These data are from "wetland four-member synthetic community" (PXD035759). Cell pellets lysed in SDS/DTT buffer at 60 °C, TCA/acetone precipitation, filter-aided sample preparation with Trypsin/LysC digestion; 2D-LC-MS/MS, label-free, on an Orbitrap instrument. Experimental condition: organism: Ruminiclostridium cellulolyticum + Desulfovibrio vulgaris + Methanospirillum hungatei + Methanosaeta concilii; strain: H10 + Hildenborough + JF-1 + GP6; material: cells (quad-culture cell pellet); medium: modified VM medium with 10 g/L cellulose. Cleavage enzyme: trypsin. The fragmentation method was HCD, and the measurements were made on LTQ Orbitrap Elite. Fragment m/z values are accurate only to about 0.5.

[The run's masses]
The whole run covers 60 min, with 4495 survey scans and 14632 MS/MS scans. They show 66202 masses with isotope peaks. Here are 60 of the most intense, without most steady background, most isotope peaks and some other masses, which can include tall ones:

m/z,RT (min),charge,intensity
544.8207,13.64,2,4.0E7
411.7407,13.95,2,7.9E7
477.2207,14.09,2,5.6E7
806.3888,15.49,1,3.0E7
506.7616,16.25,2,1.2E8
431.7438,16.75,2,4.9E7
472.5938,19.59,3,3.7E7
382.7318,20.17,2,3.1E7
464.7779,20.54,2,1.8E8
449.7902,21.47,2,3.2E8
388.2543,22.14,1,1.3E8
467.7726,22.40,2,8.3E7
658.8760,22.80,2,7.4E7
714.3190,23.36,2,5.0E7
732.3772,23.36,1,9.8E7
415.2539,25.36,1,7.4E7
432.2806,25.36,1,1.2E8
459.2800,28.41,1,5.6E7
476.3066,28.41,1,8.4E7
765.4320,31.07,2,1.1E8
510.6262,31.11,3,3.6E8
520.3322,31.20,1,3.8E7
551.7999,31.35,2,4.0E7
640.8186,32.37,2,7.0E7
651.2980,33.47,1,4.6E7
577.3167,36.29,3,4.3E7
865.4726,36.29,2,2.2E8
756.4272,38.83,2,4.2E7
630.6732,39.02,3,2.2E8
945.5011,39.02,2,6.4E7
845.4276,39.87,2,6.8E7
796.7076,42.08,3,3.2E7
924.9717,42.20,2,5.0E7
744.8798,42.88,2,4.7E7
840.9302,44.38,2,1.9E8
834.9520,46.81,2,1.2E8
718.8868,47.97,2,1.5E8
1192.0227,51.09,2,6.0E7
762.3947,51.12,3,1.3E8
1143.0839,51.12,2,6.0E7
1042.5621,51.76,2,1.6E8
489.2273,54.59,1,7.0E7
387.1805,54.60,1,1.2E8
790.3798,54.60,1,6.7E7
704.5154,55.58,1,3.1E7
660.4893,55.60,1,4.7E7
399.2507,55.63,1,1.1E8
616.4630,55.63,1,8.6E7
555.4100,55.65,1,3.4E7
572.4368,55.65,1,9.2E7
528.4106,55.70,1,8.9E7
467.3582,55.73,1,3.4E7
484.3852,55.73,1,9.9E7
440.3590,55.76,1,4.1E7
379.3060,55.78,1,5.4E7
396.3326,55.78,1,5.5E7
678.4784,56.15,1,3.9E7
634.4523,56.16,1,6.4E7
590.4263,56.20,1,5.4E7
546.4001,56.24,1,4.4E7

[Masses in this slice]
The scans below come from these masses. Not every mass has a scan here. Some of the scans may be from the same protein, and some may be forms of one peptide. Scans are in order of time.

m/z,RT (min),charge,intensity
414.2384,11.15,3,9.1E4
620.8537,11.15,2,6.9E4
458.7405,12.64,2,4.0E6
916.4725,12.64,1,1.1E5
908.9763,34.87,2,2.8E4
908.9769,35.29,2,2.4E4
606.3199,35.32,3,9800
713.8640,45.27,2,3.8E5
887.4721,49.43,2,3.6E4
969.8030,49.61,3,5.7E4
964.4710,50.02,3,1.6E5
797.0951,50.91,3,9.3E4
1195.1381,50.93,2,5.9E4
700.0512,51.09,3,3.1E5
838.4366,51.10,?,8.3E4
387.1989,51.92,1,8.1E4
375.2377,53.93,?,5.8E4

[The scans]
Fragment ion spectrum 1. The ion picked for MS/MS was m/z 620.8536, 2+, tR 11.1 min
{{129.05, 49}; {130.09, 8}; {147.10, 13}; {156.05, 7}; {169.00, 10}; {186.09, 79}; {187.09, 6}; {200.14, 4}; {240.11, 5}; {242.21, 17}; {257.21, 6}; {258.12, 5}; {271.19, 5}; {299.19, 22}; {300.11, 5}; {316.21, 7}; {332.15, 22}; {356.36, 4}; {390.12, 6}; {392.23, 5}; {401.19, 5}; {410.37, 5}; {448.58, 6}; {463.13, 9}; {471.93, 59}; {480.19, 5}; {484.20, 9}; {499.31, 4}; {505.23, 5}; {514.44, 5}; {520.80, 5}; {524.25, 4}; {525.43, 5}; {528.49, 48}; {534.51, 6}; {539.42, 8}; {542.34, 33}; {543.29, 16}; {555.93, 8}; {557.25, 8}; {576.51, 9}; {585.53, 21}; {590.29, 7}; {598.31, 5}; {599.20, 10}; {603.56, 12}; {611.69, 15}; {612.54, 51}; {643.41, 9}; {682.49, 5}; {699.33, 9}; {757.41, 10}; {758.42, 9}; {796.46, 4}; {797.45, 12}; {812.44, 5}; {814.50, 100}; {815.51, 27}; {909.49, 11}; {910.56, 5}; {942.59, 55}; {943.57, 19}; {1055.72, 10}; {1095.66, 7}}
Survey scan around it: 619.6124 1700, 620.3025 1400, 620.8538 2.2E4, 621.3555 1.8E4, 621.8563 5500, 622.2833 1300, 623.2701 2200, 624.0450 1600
Possible sequences:
1. ANIKGNTPLGQK | 99%
From: Adenylate kinase (adk, B8I800)
Fragment ions:
129.05 y1-H2O
147.10 y1
169.00 b2-NH3
186.09 b2
257.21 y2-H2O
271.19 a3
299.19 b3
332.15 y3
410.37 b4-NH3
471.93 y9^2+
484.20 b5
524.25 y5-H2O
528.49 y10^2+
542.34 y5
576.51 y11-H2O^2+
585.53 y11^2+
598.31 b6
611.69 precursor-H2O^2+
643.41 y6
682.49 b7-NH3
699.33 b7
757.41 y7
797.45 y8-NH3
814.50 y8
815.51 y8 13C
909.49 b9
910.56 b9 13C
942.59 y9
943.57 y9 13C
1055.72 y10

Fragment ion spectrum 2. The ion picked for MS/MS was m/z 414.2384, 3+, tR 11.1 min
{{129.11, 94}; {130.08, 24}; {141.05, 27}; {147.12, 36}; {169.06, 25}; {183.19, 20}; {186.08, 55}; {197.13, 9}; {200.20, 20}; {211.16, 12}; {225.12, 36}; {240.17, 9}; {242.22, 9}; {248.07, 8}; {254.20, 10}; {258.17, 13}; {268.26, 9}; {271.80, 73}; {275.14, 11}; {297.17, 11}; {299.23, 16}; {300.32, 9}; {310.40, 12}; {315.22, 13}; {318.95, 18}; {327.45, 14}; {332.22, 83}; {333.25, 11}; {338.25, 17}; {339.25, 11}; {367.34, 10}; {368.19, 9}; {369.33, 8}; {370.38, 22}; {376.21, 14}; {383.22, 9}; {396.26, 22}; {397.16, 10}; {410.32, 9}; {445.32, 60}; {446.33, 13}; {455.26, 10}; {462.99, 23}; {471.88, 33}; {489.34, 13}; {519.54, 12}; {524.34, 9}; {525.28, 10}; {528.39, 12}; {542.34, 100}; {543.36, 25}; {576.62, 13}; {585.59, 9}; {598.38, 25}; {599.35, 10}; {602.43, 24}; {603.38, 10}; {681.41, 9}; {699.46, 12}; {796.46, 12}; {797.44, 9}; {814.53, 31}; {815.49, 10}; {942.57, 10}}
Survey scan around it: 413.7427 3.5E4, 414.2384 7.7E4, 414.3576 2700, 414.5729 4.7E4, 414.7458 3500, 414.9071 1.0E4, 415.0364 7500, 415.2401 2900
The same neutral mass as scan 1, at another charge and at about the same time. The peaks in common include that scan's y1, y3, y5, y8, y9, y9^2+, y10^2+ and y11^2+.
Possible sequences:
1. ANIKGNTPLGQK | 99%
From: Adenylate kinase (adk, B8I800)
Fragment ions:
129.11 y1-H2O
147.12 y1
169.06 b2-NH3
186.08 b2
258.17 y2-NH3
271.80 y5^2+
275.14 y2
299.23 b3
315.22 y3-NH3 or y9^3+
332.22 y3
410.32 b4-NH3
445.32 y4
446.33 y4 13C
455.26 b9^2+
471.88 y9^2+
524.34 y5-H2O
528.39 y10^2+
542.34 y5
543.36 y5 13C
585.59 y11^2+
598.38 b6
599.35 b6 13C
681.41 b7-H2O
699.46 b7
796.46 b8
814.53 y8
815.49 y8 13C
942.57 y9

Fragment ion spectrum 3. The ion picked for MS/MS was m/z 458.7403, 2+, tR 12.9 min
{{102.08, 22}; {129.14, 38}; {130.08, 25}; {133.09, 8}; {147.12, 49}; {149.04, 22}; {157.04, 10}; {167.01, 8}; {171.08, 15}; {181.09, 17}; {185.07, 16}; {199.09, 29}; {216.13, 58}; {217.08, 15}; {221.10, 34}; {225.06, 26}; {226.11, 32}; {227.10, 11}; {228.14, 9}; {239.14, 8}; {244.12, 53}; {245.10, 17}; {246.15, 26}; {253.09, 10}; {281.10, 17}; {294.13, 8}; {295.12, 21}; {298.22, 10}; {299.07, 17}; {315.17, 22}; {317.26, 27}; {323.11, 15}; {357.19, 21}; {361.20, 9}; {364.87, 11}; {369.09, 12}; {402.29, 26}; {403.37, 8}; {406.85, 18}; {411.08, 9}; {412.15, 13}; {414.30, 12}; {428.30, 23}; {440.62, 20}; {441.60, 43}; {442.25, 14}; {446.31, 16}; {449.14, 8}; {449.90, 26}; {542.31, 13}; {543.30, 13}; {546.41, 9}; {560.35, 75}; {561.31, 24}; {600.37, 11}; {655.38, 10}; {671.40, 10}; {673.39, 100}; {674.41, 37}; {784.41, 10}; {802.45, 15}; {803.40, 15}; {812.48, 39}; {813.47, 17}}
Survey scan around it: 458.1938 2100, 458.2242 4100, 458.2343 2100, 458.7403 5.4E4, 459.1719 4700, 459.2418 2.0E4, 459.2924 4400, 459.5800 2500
Possible sequences:
1. NELNEAVK | 99%
From: Anti-sigma factor antagonist (Ccel_0398, B8I5W6)
Fragment ions:
129.14 y1-H2O
147.12 y1
216.13 a2
226.11 b2-H2O
244.12 b2
246.15 y2
317.26 y3
357.19 b3
428.30 y4-H2O
446.31 y4
449.90 precursor-H2O^2+
542.31 y5-H2O
543.30 y5-NH3
560.35 y5
561.31 y5 13C
600.37 b5
655.38 y6-H2O
671.40 b6
673.39 y6
674.41 y6 13C
784.41 y7-H2O
802.45 y7

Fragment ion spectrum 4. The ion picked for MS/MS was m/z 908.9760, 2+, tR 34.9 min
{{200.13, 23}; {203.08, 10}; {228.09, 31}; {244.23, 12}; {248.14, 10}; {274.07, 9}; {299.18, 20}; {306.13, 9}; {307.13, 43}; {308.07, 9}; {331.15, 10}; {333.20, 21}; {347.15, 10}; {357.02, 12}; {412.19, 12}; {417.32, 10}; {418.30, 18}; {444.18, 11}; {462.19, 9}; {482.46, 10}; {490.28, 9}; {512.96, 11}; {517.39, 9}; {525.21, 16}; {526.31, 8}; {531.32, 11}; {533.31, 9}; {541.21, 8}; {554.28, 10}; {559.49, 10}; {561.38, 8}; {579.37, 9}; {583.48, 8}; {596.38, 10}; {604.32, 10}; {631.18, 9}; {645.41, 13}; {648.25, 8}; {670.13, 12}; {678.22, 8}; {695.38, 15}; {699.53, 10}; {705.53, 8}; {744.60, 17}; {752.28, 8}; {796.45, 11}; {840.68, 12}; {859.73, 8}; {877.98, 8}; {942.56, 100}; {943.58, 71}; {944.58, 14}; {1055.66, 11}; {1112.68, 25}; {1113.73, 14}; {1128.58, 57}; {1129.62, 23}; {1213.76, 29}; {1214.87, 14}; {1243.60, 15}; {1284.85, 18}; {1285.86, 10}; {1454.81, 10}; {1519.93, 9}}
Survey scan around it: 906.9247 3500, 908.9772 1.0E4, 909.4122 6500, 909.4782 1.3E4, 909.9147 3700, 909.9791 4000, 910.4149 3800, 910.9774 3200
Possible sequences:
1. NLASM[+15.9949]ATGIPAENIAVTK | 99%
From: Flagellar M-ring protein FliF (Ccel_2051, B8I3Q4)
Fragment ions:
200.13 a2
228.09 b2
248.14 y2
299.18 b3
347.15 y3
418.30 y4
531.32 y5
533.31 b5
604.32 b6
645.41 y6
942.56 y9
943.58 y9 13C
1055.66 y10
1112.68 y11
1113.73 y11 13C
1213.76 y12
1214.87 y12 13C
1284.85 y13
1285.86 y13 13C

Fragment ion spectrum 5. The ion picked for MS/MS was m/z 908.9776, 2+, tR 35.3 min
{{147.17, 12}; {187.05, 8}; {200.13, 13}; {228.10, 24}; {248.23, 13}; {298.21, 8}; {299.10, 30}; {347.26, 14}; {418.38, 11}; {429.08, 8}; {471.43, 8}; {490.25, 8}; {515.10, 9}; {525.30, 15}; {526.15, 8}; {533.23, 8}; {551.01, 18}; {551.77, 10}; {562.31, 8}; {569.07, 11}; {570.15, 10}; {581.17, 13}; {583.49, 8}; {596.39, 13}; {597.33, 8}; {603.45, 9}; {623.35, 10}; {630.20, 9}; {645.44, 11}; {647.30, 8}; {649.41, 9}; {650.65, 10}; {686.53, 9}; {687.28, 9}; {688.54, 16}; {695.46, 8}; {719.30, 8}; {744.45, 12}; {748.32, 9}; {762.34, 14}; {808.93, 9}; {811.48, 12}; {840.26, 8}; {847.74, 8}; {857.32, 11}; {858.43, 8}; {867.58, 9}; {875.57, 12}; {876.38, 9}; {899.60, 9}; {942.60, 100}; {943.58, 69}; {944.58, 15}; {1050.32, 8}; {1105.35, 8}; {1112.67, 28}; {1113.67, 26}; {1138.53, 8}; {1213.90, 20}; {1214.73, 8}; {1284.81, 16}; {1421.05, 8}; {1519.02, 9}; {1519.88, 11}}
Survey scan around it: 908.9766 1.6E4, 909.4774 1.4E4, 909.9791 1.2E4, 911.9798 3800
Same precursor as scan 4 and at about the same time. Shared peaks include that scan's b5, y2, y3, y4, y6, y9, y11 and y13.
Possible sequences:
1. NLASM[+15.9949]ATGIPAENIAVTK | 99%
From: Flagellar M-ring protein FliF (Ccel_2051, B8I3Q4)
Fragment ions:
147.17 y1
200.13 a2
228.10 b2
248.23 y2
299.10 b3
347.26 y3
418.38 y4
533.23 b5
645.44 y6
687.28 b7-H2O
744.45 b8-H2O
762.34 b8
875.57 b9
942.60 y9
943.58 y9 13C
1112.67 y11
1284.81 y13

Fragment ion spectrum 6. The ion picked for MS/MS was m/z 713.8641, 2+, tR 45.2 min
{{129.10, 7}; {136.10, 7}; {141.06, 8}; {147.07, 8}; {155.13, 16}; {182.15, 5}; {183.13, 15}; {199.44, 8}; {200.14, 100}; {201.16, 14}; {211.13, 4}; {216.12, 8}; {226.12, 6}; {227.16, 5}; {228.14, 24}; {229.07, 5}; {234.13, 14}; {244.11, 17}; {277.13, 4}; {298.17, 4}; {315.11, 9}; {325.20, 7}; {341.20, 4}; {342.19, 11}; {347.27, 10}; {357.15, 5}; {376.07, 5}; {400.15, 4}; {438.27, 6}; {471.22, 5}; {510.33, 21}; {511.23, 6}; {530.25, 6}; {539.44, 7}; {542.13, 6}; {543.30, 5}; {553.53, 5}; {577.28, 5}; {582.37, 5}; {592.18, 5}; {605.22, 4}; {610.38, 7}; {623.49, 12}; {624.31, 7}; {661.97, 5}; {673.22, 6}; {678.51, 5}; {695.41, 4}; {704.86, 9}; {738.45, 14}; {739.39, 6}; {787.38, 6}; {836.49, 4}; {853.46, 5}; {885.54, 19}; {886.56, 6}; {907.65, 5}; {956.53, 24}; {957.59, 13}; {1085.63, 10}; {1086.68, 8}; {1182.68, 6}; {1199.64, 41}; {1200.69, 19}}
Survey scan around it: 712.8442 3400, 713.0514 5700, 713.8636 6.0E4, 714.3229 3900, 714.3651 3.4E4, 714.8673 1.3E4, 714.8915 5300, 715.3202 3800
Possible sequences:
1. NINEAFDIYLSK | 99%
From: PHP domain protein (Ccel_0818, B8I8G3)
Fragment ions:
129.10 y1-H2O
136.10 immonium Y
147.07 y1
200.14 a2
211.13 b2-NH3
216.12 y2-H2O
228.14 b2
234.13 y2
325.20 b3-NH3
342.19 b3
347.27 y3
471.22 b4
510.33 y4
511.23 y4 13C
623.49 y5
704.86 precursor-H2O^2+
738.45 y6
739.39 y6 13C
787.38 b7-NH3
885.54 y7
886.56 y7 13C
956.53 y8
957.59 y8 13C
1085.63 y9
1086.68 y9 13C
1182.68 y10-NH3
1199.64 y10
1200.69 y10 13C

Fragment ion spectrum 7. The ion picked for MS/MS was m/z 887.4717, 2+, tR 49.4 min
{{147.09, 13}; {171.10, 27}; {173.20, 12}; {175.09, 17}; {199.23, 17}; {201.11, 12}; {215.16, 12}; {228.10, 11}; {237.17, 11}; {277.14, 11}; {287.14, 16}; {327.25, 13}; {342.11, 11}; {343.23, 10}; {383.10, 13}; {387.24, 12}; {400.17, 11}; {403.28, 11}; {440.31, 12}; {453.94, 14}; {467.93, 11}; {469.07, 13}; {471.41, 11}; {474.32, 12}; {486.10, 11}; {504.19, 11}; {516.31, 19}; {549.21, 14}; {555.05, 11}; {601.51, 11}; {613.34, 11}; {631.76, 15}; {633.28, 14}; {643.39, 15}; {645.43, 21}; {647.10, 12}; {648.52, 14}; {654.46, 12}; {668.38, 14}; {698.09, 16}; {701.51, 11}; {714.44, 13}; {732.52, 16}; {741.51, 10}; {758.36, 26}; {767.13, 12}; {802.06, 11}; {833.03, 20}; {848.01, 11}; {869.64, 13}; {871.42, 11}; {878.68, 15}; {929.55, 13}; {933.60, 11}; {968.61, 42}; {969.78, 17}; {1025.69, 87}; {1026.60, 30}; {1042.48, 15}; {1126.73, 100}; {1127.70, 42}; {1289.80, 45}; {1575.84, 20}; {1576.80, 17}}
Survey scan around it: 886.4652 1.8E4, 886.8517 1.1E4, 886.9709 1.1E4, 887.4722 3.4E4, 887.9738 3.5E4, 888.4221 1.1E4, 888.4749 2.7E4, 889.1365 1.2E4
Possible sequences:
1. VVDGNYTGPILEEVIR | 99%
From: DUF2111 domain-containing protein (MCON_3353, F4BV37, Methanothrix soehngenii)
Fragment ions:
175.09 y1
199.23 b2
387.24 y3
516.31 y4
645.43 y5
741.51 y6-NH3
758.36 y6
878.68 precursor-H2O^2+
968.61 y8
969.78 y8 13C
1025.69 y9
1026.60 y9 13C
1126.73 y10
1127.70 y10 13C
1289.80 y11
1575.84 y14
1576.80 y14 13C

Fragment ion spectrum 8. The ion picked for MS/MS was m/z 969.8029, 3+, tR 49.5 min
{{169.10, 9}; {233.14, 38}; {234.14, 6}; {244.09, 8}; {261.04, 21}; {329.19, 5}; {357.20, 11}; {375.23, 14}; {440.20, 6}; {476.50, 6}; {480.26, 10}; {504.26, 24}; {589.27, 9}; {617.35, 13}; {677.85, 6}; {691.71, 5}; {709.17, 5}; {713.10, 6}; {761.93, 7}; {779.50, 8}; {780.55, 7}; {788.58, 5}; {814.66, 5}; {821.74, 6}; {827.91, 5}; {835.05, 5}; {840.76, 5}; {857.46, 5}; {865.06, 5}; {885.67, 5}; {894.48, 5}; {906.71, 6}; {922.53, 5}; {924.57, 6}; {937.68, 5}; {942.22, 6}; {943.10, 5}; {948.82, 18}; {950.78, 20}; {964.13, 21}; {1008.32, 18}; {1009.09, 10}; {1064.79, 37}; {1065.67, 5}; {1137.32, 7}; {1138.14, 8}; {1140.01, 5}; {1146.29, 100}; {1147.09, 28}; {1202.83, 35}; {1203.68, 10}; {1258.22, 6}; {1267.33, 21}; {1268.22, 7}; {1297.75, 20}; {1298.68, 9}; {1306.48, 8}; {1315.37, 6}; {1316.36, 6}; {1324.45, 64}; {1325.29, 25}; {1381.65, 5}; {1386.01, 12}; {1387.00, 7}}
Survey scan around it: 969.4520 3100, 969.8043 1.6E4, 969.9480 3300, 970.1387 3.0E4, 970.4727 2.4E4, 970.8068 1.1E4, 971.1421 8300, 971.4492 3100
Possible sequences:
1. M[+15.9949]INEIYLDNSATTKPYDDVVEYVAK | 99%
From: Aminotransferase class V (Ccel_1684, B8I2P2)
Fragment ions:
233.14 a2
261.04 b2
357.20 b3-H2O
375.23 b3
480.26 y4
504.26 b4
589.27 a5
617.35 b5
814.66 y14^2+
922.53 y8
950.78 y17^2+
964.13 precursor-H2O^3+
1008.32 y18^2+ or b8
1064.79 y19^2+
1146.29 y20^2+
1202.83 y21^2+
1258.22 y22-H2O^2+
1267.33 y22^2+
1297.75 y11
1298.68 y11 13C
1315.37 y23-H2O^2+
1324.45 y23^2+
1381.65 b12

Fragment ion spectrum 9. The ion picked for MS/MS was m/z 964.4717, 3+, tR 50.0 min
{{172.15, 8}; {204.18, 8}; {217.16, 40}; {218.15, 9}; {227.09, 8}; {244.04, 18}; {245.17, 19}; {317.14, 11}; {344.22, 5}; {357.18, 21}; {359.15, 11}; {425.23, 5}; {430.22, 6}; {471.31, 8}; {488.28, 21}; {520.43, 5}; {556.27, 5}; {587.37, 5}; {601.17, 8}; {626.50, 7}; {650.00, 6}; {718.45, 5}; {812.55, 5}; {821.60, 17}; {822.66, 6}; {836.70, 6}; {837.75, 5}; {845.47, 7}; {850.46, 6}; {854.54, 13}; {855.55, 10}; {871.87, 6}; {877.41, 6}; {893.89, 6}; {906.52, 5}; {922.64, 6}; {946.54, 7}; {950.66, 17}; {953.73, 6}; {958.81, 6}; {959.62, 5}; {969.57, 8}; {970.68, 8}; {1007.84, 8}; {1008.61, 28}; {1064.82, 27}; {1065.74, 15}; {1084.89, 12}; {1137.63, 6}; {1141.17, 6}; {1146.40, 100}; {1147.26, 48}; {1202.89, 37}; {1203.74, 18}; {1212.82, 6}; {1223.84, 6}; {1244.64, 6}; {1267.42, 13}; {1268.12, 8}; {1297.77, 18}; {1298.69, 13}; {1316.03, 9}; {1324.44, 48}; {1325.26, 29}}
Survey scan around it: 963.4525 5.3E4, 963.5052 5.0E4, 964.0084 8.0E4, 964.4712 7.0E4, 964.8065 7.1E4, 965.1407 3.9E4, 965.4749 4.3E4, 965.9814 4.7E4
Relative to scan 8, the neutral mass is about 15.99 Da lighter. Shared peaks include scan 8's y8, y11, y17^2+, y19^2+, y20^2+, y21^2+, y22^2+ and y23^2+. Shifted by that mass: that scan's b2 to 245.17, b3 to 359.15, b4 to 488.28.
Possible sequences:
1. MINEIYLDNSATTKPYDDVVEYVAK | 99%
From: Aminotransferase class V (Ccel_1684, B8I2P2)
Fragment ions:
217.16 a2
218.15 y2
227.09 b2-H2O
245.17 b2
317.14 y3
359.15 b3
488.28 b4
877.41 b7
922.64 y8
950.66 y17^2+
1007.84 y18^2+
1064.82 y19^2+
1146.40 y20^2+
1202.89 y21^2+
1267.42 y22^2+
1297.77 y11
1298.69 y11 13C
1324.44 y23^2+

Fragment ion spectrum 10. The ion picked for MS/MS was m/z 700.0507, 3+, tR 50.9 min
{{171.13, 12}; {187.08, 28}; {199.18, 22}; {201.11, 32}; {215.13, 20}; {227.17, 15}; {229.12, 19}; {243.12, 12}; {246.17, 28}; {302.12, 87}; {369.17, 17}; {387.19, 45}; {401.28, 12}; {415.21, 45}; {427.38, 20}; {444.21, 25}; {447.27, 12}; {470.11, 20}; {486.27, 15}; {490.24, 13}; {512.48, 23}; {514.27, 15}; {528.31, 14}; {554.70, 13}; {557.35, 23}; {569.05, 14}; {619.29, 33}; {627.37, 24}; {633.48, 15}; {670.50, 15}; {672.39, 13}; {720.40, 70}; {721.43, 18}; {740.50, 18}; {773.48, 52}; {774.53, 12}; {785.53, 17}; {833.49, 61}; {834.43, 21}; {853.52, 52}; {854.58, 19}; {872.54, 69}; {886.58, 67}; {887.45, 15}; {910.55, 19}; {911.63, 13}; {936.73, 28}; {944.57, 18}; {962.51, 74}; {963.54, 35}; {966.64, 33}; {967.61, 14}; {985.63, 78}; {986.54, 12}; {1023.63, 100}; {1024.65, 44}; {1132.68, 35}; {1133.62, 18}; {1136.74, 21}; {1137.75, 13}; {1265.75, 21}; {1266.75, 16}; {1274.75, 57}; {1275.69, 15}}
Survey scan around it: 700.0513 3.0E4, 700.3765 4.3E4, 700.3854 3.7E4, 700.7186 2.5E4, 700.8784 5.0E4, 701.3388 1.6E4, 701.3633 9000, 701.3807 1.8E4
Possible sequences:
1. IINRLNELGIEITEDEVK | 99%
From: PHP domain protein (Ccel_0818, B8I8G3)
Fragment ions:
199.18 a2
227.17 b2
246.17 y2
427.38 b7^2+
490.24 y4
512.48 b9^2+
569.05 b10^2+
619.29 y5
633.48 b11^2+
720.40 y6
721.43 y6 13C
740.50 b13^2+
833.49 y7
834.43 y7 13C
853.52 b7
854.58 b7 13C
936.73 y16^2+
944.57 y8-H2O
962.51 y8
963.54 y8 13C
966.64 b8
967.61 b8 13C
1023.63 b9
1024.65 b9 13C
1132.68 y10
1133.62 y10 13C
1136.74 b10
1137.75 b10 13C
1265.75 b11
1266.75 b11 13C

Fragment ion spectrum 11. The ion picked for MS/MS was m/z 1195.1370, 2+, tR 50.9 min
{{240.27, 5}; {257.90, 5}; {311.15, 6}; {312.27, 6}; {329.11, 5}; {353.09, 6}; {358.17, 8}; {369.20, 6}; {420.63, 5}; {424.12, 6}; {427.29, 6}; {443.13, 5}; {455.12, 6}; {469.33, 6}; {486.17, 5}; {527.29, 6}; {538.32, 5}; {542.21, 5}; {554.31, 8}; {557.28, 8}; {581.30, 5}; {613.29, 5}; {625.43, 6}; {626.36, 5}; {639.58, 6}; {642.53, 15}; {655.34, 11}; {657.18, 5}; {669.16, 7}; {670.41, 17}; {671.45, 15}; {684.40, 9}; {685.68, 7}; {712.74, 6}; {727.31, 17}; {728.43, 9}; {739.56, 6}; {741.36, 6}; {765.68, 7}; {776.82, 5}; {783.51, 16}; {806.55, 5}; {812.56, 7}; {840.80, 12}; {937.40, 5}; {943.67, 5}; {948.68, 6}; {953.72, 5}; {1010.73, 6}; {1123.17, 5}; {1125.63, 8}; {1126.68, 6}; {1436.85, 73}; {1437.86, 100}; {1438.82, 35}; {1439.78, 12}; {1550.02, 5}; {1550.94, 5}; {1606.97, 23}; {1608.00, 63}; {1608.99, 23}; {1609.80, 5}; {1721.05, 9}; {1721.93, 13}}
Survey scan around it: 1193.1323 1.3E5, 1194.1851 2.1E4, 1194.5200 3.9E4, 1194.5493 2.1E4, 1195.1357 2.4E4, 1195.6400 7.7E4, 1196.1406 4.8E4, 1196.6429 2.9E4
Possible sequences:
1. GAVEEALIGIPVDDIQNPVNVAR | 85%
From: Periplasmic [NiFe] hydrogenase large subunit (hysA, Q72AS3, Nitratidesulfovibrio vulgaris)
Fragment ions:
486.17 b5
557.28 b6
642.53 a7
655.34 y6
670.41 b7
783.51 b8
812.56 a9
953.72 b10
1010.73 y9
1125.63 y10
1126.68 y10 13C
1436.85 y13
1550.02 y14
1550.94 y14 13C
1606.97 y15

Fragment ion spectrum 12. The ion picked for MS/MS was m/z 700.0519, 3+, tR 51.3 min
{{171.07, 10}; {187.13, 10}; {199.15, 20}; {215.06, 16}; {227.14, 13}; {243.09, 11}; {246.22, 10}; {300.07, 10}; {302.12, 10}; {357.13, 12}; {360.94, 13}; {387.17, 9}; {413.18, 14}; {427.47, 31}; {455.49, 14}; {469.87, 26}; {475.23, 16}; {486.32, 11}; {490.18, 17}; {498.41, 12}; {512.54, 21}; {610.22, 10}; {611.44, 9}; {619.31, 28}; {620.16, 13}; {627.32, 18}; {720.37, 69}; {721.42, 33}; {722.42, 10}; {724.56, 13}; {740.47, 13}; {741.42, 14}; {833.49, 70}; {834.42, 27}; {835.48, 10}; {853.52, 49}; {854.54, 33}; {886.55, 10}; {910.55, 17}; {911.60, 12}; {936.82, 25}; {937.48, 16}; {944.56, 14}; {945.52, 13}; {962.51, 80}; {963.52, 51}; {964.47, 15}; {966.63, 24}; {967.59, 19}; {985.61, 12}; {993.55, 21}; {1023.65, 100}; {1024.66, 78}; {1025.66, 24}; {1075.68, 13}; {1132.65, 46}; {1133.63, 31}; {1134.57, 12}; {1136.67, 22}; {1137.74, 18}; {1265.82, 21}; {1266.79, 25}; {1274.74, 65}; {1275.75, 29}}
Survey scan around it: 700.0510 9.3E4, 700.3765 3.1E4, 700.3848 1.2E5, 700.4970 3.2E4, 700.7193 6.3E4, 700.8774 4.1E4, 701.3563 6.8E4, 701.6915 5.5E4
The same precursor as scan 10 and at about the same time. The peaks in common include scan 10's y2, y4, y5, y6, y7, y8, y10 and y16^2+.
Possible sequences:
1. IINRLNELGIEITEDEVK | 99%
From: PHP domain protein (Ccel_0818, B8I8G3)
Fragment ions:
199.15 a2
227.14 b2
246.22 y2
360.94 y6^2+
427.47 b7^2+
490.18 y4
512.54 b9^2+
619.31 y5
620.16 y5 13C
720.37 y6
721.42 y6 13C
724.56 b6
740.47 b13^2+
833.49 y7
834.42 y7 13C
853.52 b7
854.54 b7 13C
936.82 y16^2+
962.51 y8
963.52 y8 13C
966.63 b8
967.59 b8 13C
1023.65 b9
1024.66 b9 13C
1075.68 y9
1132.65 y10
1133.63 y10 13C
1136.67 b10
1137.74 b10 13C
1265.82 b11

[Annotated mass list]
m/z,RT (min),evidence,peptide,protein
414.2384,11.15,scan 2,ANIKGNTPLGQK,adk
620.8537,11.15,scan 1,ANIKGNTPLGQK,adk
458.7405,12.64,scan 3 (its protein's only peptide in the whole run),NELNEAVK,Anti-sigma factor antagonist (B8I5W6) (rests on one peptide)
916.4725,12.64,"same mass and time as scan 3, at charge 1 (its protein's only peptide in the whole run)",NELNEAVK,Anti-sigma factor antagonist (B8I5W6) (rests on one peptide)
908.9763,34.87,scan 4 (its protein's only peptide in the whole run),NLASM[+15.9949]ATGIPAENIAVTK,Flagellar M-ring protein FliF (B8I3Q4) (rests on one peptide)
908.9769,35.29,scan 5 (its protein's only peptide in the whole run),NLASM[+15.9949]ATGIPAENIAVTK,Flagellar M-ring protein FliF (B8I3Q4) (rests on one peptide)
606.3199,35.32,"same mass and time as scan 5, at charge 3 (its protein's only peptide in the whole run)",NLASM[+15.9949]ATGIPAENIAVTK,Flagellar M-ring protein FliF (B8I3Q4) (rests on one peptide)
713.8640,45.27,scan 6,NINEAFDIYLSK,PHP domain protein (B8I8G3)
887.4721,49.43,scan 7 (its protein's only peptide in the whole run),VVDGNYTGPILEEVIR,DUF2111 domain-containing protein (F4BV37) (rests on one peptide)
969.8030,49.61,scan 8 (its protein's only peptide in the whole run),M[+15.9949]INEIYLDNSATTKPYDDVVEYVAK,Aminotransferase class V (B8I2P2) (rests on one peptide)
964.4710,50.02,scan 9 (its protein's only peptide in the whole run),MINEIYLDNSATTKPYDDVVEYVAK,Aminotransferase class V (B8I2P2) (rests on one peptide)
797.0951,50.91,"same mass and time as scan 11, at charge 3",GAVEEALIGIPVDDIQNPVNVAR,hysA
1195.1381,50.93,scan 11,GAVEEALIGIPVDDIQNPVNVAR,hysA
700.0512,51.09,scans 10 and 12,IINRLNELGIEITEDEVK,PHP domain protein (B8I8G3)
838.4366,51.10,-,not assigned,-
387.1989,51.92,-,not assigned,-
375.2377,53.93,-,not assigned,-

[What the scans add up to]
- Scans 6, 10 and 12: 2 peptides of PHP domain protein (Ccel_0818, B8I8G3). These scans cover residues 107-124 and 149-160 of its 285 residues.